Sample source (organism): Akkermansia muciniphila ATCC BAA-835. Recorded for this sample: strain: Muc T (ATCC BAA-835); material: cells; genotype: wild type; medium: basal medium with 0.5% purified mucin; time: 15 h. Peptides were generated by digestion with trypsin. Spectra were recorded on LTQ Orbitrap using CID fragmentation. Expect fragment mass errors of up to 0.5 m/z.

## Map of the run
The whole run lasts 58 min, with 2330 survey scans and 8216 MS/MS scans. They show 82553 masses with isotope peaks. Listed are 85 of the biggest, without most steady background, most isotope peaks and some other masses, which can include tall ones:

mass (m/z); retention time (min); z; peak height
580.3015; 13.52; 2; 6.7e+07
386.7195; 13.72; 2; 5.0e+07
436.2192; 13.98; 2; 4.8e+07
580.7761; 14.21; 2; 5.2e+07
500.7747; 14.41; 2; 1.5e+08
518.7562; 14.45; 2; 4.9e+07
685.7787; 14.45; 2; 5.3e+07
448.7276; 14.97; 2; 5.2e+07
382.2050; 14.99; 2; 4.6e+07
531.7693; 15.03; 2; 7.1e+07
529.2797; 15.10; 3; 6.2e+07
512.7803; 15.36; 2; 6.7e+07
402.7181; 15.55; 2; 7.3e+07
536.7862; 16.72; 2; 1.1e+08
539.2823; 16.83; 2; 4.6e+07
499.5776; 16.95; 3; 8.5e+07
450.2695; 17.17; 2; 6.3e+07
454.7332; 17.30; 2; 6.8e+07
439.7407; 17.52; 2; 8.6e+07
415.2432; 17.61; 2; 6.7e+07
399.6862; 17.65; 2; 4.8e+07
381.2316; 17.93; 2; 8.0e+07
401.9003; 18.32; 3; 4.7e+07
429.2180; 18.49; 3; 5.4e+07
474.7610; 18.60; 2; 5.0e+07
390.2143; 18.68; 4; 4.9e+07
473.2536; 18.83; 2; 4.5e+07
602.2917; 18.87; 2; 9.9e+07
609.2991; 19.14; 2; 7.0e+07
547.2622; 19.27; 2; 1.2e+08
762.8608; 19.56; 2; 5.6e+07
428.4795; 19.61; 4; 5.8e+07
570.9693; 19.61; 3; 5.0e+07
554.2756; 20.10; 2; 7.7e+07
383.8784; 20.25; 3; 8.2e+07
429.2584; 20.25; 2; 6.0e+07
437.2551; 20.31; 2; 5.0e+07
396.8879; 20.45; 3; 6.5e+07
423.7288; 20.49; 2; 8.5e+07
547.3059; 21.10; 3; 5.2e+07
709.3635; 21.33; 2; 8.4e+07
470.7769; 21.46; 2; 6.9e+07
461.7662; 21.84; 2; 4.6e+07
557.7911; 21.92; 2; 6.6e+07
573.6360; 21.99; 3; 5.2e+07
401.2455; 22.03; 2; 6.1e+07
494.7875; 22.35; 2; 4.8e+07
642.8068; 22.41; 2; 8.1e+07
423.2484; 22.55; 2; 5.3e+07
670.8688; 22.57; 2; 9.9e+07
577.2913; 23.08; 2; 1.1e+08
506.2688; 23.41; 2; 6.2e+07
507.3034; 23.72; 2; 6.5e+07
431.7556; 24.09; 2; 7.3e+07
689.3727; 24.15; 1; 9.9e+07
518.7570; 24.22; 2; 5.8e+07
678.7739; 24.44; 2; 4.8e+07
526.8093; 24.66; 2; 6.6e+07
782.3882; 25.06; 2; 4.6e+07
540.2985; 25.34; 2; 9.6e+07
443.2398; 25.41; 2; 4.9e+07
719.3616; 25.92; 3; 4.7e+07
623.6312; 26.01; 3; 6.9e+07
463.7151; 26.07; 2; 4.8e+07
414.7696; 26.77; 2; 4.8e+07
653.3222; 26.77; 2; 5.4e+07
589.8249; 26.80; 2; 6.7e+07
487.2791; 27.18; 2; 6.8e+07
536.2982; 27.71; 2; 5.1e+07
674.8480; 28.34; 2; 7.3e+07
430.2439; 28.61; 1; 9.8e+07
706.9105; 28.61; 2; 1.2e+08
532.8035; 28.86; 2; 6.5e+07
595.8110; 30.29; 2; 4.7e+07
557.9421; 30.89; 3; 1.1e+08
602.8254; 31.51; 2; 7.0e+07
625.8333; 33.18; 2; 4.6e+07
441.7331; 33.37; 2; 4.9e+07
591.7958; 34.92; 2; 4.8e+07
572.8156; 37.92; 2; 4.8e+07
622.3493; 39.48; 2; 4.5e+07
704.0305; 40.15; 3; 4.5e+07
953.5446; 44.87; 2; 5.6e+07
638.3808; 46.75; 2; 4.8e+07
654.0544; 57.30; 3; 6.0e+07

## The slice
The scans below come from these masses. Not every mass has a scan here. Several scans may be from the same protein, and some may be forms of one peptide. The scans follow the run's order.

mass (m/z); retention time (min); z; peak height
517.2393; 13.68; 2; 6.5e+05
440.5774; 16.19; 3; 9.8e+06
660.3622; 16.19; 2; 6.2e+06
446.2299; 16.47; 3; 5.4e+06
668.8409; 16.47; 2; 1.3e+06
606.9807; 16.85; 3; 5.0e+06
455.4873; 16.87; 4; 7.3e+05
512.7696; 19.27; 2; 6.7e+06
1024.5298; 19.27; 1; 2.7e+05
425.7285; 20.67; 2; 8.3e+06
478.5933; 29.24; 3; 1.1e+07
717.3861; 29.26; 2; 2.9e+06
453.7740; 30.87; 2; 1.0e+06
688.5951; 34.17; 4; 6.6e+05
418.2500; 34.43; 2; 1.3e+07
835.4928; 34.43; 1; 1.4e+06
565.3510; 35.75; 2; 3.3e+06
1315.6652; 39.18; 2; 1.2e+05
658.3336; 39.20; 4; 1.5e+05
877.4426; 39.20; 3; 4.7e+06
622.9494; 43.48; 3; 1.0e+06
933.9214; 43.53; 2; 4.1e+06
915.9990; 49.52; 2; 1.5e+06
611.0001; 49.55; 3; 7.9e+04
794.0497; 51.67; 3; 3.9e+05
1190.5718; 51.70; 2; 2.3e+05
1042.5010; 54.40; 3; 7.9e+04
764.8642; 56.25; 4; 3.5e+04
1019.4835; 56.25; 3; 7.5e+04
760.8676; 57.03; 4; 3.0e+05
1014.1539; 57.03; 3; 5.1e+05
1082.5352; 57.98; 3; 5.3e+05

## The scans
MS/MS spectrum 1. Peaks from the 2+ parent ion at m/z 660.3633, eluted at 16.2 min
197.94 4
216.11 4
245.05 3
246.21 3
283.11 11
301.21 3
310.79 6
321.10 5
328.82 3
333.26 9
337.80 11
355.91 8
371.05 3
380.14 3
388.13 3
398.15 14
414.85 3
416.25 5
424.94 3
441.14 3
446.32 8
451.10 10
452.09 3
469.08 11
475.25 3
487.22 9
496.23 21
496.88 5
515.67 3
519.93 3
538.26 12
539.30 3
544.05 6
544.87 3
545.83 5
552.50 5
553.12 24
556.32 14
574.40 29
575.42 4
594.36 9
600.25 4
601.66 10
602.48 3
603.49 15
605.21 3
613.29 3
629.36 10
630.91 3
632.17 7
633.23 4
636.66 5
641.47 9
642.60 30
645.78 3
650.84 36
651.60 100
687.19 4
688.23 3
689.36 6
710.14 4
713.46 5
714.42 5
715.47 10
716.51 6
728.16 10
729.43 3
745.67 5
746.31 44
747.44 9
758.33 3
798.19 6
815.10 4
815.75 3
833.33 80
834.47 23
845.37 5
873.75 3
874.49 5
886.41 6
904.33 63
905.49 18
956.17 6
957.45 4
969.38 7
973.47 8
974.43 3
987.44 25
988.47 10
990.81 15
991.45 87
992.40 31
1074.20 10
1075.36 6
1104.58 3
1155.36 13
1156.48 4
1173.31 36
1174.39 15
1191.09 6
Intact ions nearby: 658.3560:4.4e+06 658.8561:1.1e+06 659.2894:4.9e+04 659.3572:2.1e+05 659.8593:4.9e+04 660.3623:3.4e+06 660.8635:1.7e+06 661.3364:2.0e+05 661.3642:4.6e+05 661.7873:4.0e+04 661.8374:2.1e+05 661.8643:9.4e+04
Best hit: GGTLSASGDKISVK (prob. 0.99)
From: Glycosyl hydrolase (Amuc_1120, B2UR61)
Annotated peaks: 246.21 (y2), 333.26 (y3), 446.32 (y4), 574.40 (y5), 689.36 (y6), 746.31 (y7), 833.33 (y8), 904.33 (y9), 991.45 (y10), 496.23 (y10²⁺), 1104.58 (y11), 553.12 (y11²⁺), 603.49 (y12²⁺), 216.11 (b3), 416.25 (b5), 487.22 (b6), 874.49 (b10), 987.44 (b11), 1173.31 (b13), 886.41 (y9-H2O), 973.47 (y10-H2O), 594.36 (y12-H2O²⁺), 197.94 (b3-H2O), 398.15 (b5-H2O), 469.08 (b6-H2O), 613.29 (b8-H2O), 728.16 (b9-H2O), 969.38 (b11-H2O), 301.21 (a4), 388.13 (a5), 556.32 (y5-H2O or b7-H2O), 651.60 (precursor-H2O²⁺), 575.42 (y5+i), 747.44 (y7+i), 834.47 (y8+i), 905.49 (y9+i), 988.47 (b11+i), 992.40 (y10+i), 1174.39 (b13+i)

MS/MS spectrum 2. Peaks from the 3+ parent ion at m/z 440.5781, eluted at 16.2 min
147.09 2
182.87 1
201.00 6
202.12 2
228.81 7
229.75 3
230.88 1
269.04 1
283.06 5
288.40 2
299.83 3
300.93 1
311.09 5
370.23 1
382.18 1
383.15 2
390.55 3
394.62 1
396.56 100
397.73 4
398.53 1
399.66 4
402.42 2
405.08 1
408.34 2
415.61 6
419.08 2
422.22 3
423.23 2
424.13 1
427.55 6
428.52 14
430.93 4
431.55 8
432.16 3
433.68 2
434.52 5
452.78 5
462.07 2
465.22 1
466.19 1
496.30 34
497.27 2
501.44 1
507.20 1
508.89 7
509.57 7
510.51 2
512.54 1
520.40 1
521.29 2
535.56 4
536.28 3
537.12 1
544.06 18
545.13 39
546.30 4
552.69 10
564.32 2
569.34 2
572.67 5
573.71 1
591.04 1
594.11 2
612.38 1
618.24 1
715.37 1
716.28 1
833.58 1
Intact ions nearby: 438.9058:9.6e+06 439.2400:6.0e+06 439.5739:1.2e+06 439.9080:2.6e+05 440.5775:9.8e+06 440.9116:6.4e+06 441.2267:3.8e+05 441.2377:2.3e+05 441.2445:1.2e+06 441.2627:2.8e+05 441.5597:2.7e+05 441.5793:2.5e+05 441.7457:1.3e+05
Best hit: GGTLSASGDKISVK (prob. 0.90)
From: Glycosyl hydrolase (Amuc_1120, B2UR61)
Annotated peaks: 452.78 (y9²⁺), 496.30 (y10²⁺), 552.69 (y11²⁺), 544.06 (y11-H2O²⁺), 311.09 (b4-H2O), 428.52 (b10-H2O²⁺ or y4-H2O)

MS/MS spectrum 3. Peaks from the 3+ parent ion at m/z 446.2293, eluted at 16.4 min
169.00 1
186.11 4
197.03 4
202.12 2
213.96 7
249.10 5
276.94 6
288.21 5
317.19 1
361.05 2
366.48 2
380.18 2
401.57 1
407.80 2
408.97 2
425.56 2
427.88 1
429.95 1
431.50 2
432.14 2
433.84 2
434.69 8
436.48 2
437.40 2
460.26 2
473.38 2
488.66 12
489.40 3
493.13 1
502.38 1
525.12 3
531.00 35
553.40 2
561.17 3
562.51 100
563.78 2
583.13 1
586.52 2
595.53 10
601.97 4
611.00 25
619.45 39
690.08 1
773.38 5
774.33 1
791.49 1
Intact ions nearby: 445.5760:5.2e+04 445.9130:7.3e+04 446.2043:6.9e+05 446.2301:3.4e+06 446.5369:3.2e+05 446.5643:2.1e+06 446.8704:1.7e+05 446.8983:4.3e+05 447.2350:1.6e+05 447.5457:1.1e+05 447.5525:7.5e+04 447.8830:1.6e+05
Best hit: VNFGKTEEDVAK (prob. 0.99)
From: Glycosyl hydrolase (Amuc_1120, B2UR61)
Annotated peaks: 561.17 (y5), 488.66 (y9²⁺), 562.51 (y10²⁺), 619.45 (y11²⁺), 213.96 (b2), 361.05 (b3), 595.53 (b11²⁺), 611.00 (y11-NH3²⁺), 197.03 (b2-NH3), 186.11 (a2)

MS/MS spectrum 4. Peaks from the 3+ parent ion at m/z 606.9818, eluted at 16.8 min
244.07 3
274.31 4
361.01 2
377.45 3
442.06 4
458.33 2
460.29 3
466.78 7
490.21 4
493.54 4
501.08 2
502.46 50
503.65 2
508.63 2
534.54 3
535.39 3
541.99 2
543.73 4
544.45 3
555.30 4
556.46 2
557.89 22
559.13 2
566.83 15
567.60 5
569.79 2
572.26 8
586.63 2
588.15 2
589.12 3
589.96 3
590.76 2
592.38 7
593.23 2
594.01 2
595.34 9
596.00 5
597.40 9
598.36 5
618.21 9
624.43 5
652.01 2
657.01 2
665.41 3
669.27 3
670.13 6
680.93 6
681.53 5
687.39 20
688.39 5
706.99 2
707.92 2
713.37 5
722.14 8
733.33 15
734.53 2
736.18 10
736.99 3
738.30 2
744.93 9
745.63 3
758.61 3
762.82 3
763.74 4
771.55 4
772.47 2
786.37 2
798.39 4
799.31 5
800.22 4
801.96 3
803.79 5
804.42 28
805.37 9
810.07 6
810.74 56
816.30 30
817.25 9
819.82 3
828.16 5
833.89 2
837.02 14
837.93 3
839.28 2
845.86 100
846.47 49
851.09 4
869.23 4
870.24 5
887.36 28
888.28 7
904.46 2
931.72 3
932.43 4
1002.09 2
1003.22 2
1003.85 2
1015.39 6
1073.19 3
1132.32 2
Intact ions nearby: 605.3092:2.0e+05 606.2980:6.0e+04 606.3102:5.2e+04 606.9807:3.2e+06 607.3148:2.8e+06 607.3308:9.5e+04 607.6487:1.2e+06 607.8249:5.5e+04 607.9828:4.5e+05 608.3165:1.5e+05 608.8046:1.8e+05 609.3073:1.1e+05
Best hit: KAMQIDEAKADQITEK (prob. 0.99)
From: Trigger factor (tig, B2UQZ3)
Annotated peaks: 490.21 (y4), 618.21 (y5), 733.33 (y6), 804.42 (y7), 932.43 (y8), 466.78 (y8²⁺), 502.46 (y9²⁺), 566.83 (y10²⁺), 680.93 (y12²⁺), 744.93 (y13²⁺), 810.74 (y14²⁺), 845.86 (y15²⁺), 572.26 (b5), 687.39 (b6), 816.30 (b7), 887.36 (b8), 1015.39 (b9), 543.73 (b10²⁺), 786.37 (y7-H2O), 557.89 (y10-H2O²⁺), 669.27 (b6-H2O), 799.31 (b7-NH3), 837.02 (b15²⁺ or y15-H2O²⁺), 688.39 (b6+i), 734.53 (y6+i), 805.37 (y7+i), 817.25 (b7+i), 888.28 (b8+i)

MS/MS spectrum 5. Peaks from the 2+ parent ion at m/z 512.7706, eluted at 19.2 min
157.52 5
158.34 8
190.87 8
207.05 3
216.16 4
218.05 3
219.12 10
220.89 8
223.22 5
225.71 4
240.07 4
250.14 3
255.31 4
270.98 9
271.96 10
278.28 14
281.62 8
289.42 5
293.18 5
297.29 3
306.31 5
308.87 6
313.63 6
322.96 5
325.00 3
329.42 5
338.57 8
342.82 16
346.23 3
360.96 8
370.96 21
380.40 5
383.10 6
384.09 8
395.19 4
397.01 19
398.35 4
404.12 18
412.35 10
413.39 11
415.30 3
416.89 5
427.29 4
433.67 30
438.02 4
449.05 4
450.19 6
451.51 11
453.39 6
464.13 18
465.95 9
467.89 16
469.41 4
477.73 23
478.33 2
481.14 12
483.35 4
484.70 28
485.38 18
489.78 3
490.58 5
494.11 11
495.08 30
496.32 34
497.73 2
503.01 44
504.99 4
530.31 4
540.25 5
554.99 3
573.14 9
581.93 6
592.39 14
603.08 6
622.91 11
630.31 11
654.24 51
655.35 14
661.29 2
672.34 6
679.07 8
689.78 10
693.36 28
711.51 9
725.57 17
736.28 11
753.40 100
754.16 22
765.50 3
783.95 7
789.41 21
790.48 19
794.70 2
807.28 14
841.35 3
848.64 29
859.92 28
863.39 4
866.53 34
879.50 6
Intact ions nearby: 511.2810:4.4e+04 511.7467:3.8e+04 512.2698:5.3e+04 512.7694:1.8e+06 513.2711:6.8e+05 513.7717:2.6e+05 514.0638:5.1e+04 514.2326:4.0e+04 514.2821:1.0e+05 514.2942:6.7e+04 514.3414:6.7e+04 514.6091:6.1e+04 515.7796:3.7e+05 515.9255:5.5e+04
Best hit: ASIVDSYAAK (prob. 0.99)
From: Trigger factor (tig, B2UQZ3)
Annotated peaks: 218.05 (y2), 654.24 (y6), 753.40 (y7), 866.53 (y8), 433.67 (y8²⁺), 271.96 (b3), 573.14 (b6), 736.28 (b7), 807.28 (b8), 789.41 (b8-H2O), 655.35 (y6+i)

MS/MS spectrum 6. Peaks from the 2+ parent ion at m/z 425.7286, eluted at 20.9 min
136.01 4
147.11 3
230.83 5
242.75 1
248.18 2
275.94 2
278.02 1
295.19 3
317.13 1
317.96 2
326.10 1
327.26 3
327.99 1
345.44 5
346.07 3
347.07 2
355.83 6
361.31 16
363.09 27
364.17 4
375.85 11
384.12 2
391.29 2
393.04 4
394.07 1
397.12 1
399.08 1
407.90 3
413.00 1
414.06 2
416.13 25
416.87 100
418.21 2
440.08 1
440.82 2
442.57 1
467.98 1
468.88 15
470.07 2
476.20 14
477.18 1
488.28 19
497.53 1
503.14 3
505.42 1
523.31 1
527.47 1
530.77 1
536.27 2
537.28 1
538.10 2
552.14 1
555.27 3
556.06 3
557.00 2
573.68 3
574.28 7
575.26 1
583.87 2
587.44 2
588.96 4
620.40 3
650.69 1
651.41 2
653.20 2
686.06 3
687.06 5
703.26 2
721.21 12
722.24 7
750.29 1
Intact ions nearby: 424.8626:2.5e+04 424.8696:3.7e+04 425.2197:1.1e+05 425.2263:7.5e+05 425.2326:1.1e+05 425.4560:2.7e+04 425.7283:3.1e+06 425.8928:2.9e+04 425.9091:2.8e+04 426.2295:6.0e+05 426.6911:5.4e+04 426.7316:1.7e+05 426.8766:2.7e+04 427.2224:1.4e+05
Best hit: QAYPLMK (prob. 0.99)
From: Glycosyl hydrolase (Amuc_1120, B2UR61)
Annotated peaks: 147.11 (y1), 391.29 (y3), 488.28 (y4), 651.41 (y5), 363.09 (b3), 346.07 (b3-NH3), 555.27 (b5-H2O), 416.87 (precursor-H2O²⁺), 136.01 (immonium Y), 364.17 (b3+i)

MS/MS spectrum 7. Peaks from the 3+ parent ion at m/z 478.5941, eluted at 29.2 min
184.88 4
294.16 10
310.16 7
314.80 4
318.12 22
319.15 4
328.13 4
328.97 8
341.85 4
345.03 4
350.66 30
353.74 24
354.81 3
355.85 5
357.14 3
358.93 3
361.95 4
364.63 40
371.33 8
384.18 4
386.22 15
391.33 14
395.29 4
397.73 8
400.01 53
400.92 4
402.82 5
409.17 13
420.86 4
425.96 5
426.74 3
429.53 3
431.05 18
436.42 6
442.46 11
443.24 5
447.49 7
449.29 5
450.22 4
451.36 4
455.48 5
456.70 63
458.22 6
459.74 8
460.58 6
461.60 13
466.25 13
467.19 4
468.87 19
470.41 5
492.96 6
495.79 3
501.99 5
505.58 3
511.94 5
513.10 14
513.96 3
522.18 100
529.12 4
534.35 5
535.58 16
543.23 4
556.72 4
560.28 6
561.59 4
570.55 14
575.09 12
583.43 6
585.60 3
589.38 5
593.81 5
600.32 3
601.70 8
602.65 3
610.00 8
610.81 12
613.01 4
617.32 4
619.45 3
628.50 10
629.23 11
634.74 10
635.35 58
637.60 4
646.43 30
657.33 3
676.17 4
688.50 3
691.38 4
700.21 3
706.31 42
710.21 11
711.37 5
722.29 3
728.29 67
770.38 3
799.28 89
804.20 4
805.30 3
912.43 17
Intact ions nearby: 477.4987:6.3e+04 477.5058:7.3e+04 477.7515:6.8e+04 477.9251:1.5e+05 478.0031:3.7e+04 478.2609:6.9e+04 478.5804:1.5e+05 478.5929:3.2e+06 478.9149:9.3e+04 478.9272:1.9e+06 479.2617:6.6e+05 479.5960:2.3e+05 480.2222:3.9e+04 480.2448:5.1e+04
Best hit: AAQKDDVAIIDFK (prob. 0.99)
From: Trigger factor (tig, B2UQZ3)
Annotated peaks: 294.16 (y2), 409.17 (y3), 522.18 (y4), 635.35 (y5), 318.12 (y5²⁺), 706.31 (y6), 353.74 (y6²⁺), 646.43 (y11²⁺), 629.23 (b6), 728.29 (b7), 364.63 (b7²⁺), 799.28 (b8), 400.01 (b8²⁺), 912.43 (b9), 456.70 (b9²⁺), 513.10 (b10²⁺), 570.55 (b11²⁺), 617.32 (y5-H2O), 391.33 (b8-H2O²⁺)

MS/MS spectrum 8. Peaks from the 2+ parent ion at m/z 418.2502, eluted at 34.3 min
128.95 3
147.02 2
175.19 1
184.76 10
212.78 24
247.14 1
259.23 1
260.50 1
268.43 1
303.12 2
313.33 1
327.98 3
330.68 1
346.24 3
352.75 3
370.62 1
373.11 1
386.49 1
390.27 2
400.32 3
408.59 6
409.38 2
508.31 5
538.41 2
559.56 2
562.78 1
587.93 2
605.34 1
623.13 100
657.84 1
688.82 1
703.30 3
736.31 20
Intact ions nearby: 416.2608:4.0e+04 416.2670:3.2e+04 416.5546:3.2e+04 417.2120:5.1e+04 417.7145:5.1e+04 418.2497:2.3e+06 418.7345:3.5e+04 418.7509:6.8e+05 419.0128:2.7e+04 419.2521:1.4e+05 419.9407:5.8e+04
Best hit: VLDFLTK (prob. 0.99)
From: Trigger factor (tig, B2UQZ3)
Annotated peaks: 508.31 (y4), 623.13 (y5), 736.31 (y6), 212.78 (b2), 327.98 (b3), 587.93 (b5), 128.95 (y1-H2O), 303.12 (y5-H2O²⁺), 184.76 (a2)

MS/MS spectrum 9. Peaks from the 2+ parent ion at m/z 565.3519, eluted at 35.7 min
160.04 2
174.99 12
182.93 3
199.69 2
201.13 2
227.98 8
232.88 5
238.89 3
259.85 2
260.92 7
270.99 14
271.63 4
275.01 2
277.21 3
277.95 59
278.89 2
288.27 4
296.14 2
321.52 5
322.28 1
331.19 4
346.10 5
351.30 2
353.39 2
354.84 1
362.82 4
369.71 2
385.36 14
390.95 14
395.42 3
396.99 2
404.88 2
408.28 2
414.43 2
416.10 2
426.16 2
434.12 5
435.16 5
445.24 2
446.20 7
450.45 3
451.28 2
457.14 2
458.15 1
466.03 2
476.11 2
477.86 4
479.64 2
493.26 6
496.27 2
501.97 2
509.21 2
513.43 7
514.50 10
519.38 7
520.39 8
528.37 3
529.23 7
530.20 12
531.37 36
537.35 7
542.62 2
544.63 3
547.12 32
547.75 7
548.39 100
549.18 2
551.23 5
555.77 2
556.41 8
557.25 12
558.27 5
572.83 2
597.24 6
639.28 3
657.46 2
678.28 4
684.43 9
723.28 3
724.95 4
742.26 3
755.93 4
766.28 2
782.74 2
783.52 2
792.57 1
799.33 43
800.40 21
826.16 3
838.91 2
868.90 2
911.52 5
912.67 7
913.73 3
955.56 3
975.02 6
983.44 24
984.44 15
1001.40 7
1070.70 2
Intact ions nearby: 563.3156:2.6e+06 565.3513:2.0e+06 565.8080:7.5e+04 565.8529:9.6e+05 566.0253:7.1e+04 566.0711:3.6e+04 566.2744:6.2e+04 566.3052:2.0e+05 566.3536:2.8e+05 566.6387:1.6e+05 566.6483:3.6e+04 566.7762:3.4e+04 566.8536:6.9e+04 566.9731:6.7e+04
Best hit: none found

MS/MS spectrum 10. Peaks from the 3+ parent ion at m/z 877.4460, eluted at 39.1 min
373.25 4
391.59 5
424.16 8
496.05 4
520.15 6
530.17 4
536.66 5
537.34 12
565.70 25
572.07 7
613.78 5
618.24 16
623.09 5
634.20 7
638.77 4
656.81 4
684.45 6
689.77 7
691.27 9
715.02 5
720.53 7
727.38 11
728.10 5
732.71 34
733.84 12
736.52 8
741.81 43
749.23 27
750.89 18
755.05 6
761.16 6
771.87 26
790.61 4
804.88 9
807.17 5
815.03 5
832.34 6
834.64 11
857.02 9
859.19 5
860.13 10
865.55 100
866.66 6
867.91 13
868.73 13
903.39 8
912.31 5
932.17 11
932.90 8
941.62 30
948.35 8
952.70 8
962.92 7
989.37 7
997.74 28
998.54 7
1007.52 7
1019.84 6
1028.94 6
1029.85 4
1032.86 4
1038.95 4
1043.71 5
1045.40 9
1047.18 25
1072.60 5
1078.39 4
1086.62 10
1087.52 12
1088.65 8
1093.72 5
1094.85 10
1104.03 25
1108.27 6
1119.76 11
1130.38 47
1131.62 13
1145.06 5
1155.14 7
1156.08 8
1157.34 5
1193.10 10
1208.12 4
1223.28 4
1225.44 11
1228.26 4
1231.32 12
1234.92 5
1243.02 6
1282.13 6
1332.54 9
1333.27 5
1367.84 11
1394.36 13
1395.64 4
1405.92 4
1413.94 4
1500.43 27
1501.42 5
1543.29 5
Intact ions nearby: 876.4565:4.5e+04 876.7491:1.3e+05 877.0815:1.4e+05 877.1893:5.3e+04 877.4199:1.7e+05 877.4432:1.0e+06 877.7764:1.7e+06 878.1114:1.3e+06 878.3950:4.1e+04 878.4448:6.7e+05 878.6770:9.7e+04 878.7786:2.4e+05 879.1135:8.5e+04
Best hit: ADGVTYDREAFSSTPANVLVLNYK (prob. 0.99)
From: Glycosyl hydrolase (Amuc_1120, B2UR61)
Annotated peaks: 424.16 (y3), 537.34 (y4), 749.23 (y6), 1130.38 (y10), 565.70 (y10²⁺), 1231.32 (y11), 1078.39 (b10), 1225.44 (b11), 656.81 (b12²⁺), 1500.43 (b14), 750.89 (b14²⁺), 834.64 (b16²⁺), 941.62 (b18²⁺), 997.74 (b19²⁺), 1047.18 (b20²⁺), 1104.03 (b21²⁺), 618.24 (y5-H2O), 867.91 (y16-H2O²⁺), 860.13 (b8-H2O), 691.27 (b13-H2O²⁺), 741.81 (b14-H2O²⁺), 932.17 (b18-H2O²⁺), 1094.85 (b21-H2O²⁺), 1501.42 (b14+i)

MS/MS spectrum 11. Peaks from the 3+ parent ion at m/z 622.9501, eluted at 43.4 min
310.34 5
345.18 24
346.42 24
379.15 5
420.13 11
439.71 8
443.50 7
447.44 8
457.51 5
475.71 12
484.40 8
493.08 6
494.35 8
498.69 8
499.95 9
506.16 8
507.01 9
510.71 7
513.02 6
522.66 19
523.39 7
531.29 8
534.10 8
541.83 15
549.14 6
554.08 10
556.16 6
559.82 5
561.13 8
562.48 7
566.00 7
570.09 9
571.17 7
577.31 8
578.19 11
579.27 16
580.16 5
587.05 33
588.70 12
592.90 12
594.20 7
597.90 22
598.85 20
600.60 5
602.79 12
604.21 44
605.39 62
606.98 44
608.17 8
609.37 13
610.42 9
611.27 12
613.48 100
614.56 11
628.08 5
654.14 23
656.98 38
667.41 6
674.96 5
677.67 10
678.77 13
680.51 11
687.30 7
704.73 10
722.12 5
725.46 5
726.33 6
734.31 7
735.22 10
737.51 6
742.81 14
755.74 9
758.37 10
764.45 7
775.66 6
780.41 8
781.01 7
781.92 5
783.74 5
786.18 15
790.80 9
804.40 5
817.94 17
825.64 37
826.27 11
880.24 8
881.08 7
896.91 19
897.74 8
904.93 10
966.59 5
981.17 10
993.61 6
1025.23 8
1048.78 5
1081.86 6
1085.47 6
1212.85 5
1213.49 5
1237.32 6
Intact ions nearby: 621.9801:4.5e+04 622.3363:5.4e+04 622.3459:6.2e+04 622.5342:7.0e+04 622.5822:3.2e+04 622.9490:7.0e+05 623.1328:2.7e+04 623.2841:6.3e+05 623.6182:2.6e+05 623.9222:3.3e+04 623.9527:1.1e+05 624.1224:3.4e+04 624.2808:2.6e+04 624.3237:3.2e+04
Best hit: NPADPDLEETMFQFGR (prob. 0.90)
From: Glycosyl hydrolase (Amuc_1120, B2UR61)
Annotated peaks: 379.15 (y3), 654.14 (y5), 735.22 (y12²⁺), 541.83 (b10²⁺), 1213.49 (b11), 606.98 (b11²⁺)

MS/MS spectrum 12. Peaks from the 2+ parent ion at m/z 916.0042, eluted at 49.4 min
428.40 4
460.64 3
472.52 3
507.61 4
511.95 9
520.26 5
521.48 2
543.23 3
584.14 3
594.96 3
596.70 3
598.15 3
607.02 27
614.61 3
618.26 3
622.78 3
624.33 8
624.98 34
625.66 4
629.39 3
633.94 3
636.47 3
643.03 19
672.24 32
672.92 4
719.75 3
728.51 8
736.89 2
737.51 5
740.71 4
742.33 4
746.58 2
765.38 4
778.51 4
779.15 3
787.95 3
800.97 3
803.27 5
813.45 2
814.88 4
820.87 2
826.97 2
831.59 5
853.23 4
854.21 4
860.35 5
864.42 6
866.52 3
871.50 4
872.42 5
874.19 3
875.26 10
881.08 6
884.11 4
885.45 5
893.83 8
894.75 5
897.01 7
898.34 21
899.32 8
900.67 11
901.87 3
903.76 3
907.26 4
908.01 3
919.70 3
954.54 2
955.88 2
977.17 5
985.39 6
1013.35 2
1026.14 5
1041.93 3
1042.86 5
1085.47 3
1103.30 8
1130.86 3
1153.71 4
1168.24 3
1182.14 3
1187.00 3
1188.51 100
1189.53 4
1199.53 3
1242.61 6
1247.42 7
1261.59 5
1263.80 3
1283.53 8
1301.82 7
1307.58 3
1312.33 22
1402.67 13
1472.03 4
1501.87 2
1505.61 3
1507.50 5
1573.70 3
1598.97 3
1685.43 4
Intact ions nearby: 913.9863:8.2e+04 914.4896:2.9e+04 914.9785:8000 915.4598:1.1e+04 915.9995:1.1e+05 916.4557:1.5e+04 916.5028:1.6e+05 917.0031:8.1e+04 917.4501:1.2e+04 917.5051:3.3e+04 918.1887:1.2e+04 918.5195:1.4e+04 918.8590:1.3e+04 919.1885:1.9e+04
Best hit: DITVTIPDTFPITELR (prob. 0.90)
From: Trigger factor (tig, B2UQZ3)
Annotated peaks: 728.51 (y6), 875.26 (y7), 1188.51 (y10), 1402.67 (y12), 643.03 (b6), 1103.30 (b10), 1283.53 (y11-H2O), 511.95 (b5-H2O), 624.98 (b6-H2O), 1085.47 (b10-H2O), 1189.53 (y10+i)

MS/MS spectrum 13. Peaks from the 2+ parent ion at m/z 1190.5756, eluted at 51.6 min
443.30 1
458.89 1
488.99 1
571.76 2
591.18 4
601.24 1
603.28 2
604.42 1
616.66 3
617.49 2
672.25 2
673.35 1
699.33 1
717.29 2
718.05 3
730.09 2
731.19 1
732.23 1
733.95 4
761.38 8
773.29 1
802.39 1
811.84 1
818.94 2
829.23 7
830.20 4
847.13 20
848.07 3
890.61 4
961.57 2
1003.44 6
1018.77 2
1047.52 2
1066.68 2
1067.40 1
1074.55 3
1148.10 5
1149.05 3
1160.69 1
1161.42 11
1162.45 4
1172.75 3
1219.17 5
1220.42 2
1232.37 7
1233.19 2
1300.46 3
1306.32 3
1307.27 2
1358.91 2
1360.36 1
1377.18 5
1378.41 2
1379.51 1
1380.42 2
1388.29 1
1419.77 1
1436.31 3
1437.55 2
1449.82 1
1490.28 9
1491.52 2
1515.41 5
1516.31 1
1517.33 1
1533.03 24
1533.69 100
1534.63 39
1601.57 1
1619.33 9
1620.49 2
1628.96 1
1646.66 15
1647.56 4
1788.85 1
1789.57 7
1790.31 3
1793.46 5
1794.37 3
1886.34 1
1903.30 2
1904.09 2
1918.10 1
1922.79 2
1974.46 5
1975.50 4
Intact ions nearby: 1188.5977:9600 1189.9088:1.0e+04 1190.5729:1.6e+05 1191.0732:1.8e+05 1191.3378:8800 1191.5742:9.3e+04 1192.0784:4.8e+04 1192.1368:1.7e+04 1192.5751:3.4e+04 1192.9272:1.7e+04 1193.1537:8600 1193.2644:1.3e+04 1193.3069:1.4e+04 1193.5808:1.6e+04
Best hit: VEDDQFLPGFASALEGLNAGDSK (prob. 0.99)
From: Trigger factor (tig, B2UQZ3)
Annotated peaks: 591.18 (y6), 761.38 (y8), 1003.44 (y10), 1161.42 (y12), 1232.37 (y13), 616.66 (y13²⁺), 1436.31 (y15), 1533.69 (y16), 1646.66 (y17), 961.57 (y19²⁺), 1018.77 (y20²⁺), 733.95 (b6), 847.13 (b7), 1148.10 (b10), 1219.17 (b11), 1306.32 (b12), 1490.28 (b14), 1619.33 (b15), 1789.57 (b17), 1515.41 (y16-H2O), 829.23 (b7-H2O), 848.07 (b7+i), 1149.05 (b10+i), 1162.45 (y12+i), 1233.19 (y13+i), 1307.27 (b12+i), 1516.31 (y16-H2O+i), 1534.63 (y16+i), 1620.49 (b15+i), 1647.56 (y17+i)

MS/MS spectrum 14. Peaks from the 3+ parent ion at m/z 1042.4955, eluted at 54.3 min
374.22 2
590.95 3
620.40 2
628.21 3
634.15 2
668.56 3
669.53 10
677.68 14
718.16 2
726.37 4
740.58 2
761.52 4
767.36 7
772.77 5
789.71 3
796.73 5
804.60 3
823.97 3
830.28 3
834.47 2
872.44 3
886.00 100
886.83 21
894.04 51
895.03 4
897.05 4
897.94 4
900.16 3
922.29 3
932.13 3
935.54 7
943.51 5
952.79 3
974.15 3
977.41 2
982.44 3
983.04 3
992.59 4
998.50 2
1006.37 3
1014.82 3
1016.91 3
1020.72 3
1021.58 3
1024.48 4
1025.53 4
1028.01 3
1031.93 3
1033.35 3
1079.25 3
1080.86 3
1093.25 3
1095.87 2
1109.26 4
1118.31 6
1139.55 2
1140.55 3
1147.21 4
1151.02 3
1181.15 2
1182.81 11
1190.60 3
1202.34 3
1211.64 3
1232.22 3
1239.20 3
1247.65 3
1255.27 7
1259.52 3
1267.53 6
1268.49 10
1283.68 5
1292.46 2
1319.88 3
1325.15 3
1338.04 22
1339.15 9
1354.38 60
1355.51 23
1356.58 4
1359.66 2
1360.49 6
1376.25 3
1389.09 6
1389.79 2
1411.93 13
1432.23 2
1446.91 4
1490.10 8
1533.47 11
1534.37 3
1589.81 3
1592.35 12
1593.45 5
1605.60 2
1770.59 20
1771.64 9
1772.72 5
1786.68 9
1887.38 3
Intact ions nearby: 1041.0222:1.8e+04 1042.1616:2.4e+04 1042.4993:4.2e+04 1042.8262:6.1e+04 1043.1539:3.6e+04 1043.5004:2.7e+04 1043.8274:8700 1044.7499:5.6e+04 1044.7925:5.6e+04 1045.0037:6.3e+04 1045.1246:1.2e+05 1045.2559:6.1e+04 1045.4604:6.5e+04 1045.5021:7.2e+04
Best hit: DGQWMKVEDDQFLPGFASALEGLNAGDSK (prob. 0.99)
From: Trigger factor (tig, B2UQZ3)
Annotated peaks: 761.52 (y8), 1533.47 (y16), 767.36 (y16²⁺), 823.97 (y17²⁺), 1190.60 (y23²⁺), 983.04 (b17²⁺), 1182.81 (b21²⁺), 1211.64 (b22²⁺), 1268.49 (b23²⁺), 1325.15 (b24²⁺), 1446.91 (b27²⁺), 1490.10 (b28²⁺), 872.44 (y9-H2O), 1534.37 (y16+i)

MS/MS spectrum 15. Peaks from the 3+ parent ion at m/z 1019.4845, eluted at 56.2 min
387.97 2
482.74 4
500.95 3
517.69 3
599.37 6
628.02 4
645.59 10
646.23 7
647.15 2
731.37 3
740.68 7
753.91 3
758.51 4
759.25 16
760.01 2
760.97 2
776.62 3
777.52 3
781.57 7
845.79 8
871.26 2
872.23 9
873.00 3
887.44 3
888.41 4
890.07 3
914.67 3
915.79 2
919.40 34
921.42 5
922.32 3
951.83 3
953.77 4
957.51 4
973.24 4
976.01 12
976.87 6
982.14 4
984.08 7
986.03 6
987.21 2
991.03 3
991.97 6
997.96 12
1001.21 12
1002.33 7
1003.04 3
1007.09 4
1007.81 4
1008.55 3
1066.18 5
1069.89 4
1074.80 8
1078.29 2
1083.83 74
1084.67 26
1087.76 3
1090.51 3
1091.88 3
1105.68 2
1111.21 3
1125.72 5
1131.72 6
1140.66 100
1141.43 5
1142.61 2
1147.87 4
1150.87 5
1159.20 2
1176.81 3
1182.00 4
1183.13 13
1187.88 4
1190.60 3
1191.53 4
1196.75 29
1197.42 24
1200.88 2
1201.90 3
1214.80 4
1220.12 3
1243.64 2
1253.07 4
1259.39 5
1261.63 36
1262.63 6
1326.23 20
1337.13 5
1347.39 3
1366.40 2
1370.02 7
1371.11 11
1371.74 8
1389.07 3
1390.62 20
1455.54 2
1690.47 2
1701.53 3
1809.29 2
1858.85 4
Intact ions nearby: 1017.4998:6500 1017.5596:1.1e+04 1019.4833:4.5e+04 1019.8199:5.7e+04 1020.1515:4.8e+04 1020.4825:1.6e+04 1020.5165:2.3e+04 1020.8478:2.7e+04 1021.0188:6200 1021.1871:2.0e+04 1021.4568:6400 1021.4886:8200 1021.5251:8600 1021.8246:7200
Best hit: EM(+15.99)EEELLDTLFETAC(+57.02)STALEENPKLK (prob. 0.99)
From: Trigger factor (tig, B2UQZ3)
Annotated peaks: 599.37 (y5), 781.57 (y14²⁺), 919.40 (y16²⁺), 976.01 (y17²⁺), 1083.83 (y19²⁺), 1140.66 (y20²⁺), 1197.42 (y21²⁺), 1261.63 (y22²⁺), 1371.74 (y12-H2O), 646.23 (b5-H2O), 759.25 (b6-H2O), 872.23 (b7-H2O), 1326.23 (y23²⁺ or b23-H2O²⁺), 647.15 (b5-H2O+i)

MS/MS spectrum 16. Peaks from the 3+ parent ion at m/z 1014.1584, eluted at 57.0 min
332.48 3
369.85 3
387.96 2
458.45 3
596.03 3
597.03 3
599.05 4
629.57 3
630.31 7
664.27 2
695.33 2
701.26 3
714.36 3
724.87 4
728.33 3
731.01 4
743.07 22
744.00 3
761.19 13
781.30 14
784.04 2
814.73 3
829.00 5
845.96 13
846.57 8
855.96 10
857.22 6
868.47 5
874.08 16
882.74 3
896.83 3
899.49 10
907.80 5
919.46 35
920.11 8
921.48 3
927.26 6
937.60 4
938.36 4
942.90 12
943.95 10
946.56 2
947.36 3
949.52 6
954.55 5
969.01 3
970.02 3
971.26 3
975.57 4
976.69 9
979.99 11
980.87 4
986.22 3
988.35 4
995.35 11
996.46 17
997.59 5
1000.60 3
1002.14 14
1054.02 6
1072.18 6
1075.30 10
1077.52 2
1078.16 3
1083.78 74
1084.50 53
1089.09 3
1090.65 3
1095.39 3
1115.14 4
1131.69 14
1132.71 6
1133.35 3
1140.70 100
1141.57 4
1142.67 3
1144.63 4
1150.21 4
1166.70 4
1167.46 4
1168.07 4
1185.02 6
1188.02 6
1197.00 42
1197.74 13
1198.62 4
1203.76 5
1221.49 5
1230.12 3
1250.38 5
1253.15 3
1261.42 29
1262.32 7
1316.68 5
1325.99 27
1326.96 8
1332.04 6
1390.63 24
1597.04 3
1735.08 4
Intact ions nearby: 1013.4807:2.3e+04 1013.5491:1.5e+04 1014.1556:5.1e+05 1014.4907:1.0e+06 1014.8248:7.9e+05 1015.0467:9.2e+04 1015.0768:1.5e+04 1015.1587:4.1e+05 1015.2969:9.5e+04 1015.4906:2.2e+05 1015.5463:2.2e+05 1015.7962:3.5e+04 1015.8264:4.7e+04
Against scan 15, the neutral mass is about 15.98 Da lighter. The peaks in common include scan 15's y14²⁺, y16²⁺, y20²⁺, y21²⁺ and y22²⁺.
Best hit: EMEEELLDTLFETAC(+57.02)STALEENPKLK (prob. 0.99)
From: Trigger factor (tig, B2UQZ3)
Annotated peaks: 728.33 (y6), 731.01 (y13²⁺), 781.30 (y14²⁺), 845.96 (y15²⁺), 919.46 (y16²⁺), 1084.50 (y19²⁺), 1140.70 (y20²⁺), 1197.00 (y21²⁺), 1261.42 (y22²⁺), 1325.99 (y23²⁺), 1390.63 (y24²⁺), 761.19 (b6), 1090.65 (b9), 1000.60 (b17²⁺), 1075.30 (y19-H2O²⁺), 1131.69 (y20-H2O²⁺)

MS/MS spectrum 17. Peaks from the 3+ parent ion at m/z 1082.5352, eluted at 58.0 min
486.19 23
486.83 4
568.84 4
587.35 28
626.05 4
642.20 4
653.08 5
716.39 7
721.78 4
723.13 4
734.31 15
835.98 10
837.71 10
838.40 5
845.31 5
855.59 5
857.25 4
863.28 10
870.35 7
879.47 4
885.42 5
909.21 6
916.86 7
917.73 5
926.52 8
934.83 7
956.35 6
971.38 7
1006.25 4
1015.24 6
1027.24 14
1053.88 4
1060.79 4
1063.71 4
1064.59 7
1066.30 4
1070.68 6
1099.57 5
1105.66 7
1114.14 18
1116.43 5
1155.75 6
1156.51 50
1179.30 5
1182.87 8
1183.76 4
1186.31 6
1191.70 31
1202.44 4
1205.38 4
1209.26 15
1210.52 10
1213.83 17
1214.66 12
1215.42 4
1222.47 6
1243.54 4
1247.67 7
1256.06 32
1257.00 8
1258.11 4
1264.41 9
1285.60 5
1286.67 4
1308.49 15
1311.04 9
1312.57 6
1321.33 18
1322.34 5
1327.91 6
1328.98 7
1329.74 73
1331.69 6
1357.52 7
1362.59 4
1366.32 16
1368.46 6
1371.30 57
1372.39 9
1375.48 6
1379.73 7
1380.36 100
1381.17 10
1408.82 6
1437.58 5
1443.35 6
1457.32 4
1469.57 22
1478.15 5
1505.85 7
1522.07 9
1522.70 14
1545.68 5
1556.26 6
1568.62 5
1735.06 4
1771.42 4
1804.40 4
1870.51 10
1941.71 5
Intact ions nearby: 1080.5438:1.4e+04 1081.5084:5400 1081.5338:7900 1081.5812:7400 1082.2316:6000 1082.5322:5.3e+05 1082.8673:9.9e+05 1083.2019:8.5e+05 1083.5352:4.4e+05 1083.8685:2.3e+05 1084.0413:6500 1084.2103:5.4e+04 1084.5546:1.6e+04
Best hit: VPSSEVTEADVEEALNSLAEQIAEFTPVDR (prob. 0.90)
From: Trigger factor (tig, B2UQZ3)
Annotated peaks: 486.19 (y4), 587.35 (y5), 734.31 (y6), 863.28 (y7), 1375.48 (y12), 1209.26 (y22²⁺), 1015.24 (b10), 1243.54 (b12), 835.98 (b16²⁺), 879.47 (b17²⁺), 1941.71 (b19), 971.38 (b19²⁺), 1156.51 (b22²⁺), 1191.70 (b23²⁺), 1329.74 (b25²⁺), 1380.36 (b26²⁺), 1182.87 (b23-H2O²⁺), 1321.33 (b25-H2O²⁺), 1469.57 (b28-H2O²⁺)

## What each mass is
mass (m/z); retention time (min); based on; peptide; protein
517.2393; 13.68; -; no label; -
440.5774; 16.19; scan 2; GGTLSASGDKISVK; Glycosyl hydrolase (B2UR61)
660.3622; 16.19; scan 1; GGTLSASGDKISVK; Glycosyl hydrolase (B2UR61)
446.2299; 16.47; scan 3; VNFGKTEEDVAK; Glycosyl hydrolase (B2UR61)
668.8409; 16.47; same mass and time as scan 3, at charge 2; VNFGKTEEDVAK; Glycosyl hydrolase (B2UR61)
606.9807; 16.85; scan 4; KAMQIDEAKADQITEK; tig
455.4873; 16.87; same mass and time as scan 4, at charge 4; KAMQIDEAKADQITEK; tig
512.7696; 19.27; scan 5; ASIVDSYAAK; tig
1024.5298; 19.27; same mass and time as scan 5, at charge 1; ASIVDSYAAK; tig
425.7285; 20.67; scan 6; QAYPLMK; Glycosyl hydrolase (B2UR61)
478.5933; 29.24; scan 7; AAQKDDVAIIDFK; tig
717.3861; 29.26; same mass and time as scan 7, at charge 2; AAQKDDVAIIDFK; tig
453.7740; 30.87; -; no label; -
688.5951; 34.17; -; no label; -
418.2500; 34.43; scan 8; VLDFLTK; tig
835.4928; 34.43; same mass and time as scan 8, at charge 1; VLDFLTK; tig
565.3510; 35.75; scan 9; no label; -
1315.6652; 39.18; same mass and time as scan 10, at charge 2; ADGVTYDREAFSSTPANVLVLNYK; Glycosyl hydrolase (B2UR61)
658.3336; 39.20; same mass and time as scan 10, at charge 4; ADGVTYDREAFSSTPANVLVLNYK; Glycosyl hydrolase (B2UR61)
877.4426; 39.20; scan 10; ADGVTYDREAFSSTPANVLVLNYK; Glycosyl hydrolase (B2UR61)
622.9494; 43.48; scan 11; NPADPDLEETMFQFGR; Glycosyl hydrolase (B2UR61)
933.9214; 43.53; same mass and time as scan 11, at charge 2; NPADPDLEETMFQFGR; Glycosyl hydrolase (B2UR61)
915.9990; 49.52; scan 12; DITVTIPDTFPITELR; tig
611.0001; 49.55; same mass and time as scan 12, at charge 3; DITVTIPDTFPITELR; tig
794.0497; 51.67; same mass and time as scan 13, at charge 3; VEDDQFLPGFASALEGLNAGDSK; tig
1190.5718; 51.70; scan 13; VEDDQFLPGFASALEGLNAGDSK; tig
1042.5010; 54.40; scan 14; DGQWMKVEDDQFLPGFASALEGLNAGDSK; tig
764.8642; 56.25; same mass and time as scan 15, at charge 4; EM(+15.99)EEELLDTLFETAC(+57.02)STALEENPKLK; tig
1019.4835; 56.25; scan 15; EM(+15.99)EEELLDTLFETAC(+57.02)STALEENPKLK; tig
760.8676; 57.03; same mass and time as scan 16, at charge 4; EMEEELLDTLFETAC(+57.02)STALEENPKLK; tig
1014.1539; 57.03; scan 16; EMEEELLDTLFETAC(+57.02)STALEENPKLK; tig
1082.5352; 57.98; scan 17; VPSSEVTEADVEEALNSLAEQIAEFTPVDR; tig

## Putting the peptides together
- Scans 1, 2, 3, 6, 10 and 11: 5 peptides of Glycosyl hydrolase (Amuc_1120, B2UR61). These scans cover residues 161-184, 234-247, 311-322, 335-350 and 483-489 of its 796 residues.
- Scans 4, 5, 7, 8, 12, 13, 14, 15, 16 and 17: 9 peptides of Trigger factor (tig, B2UQZ3). These scans cover residues 29-38, 61-86, 127-169, 192-236, 286-301 and 421-427 of its 436 residues.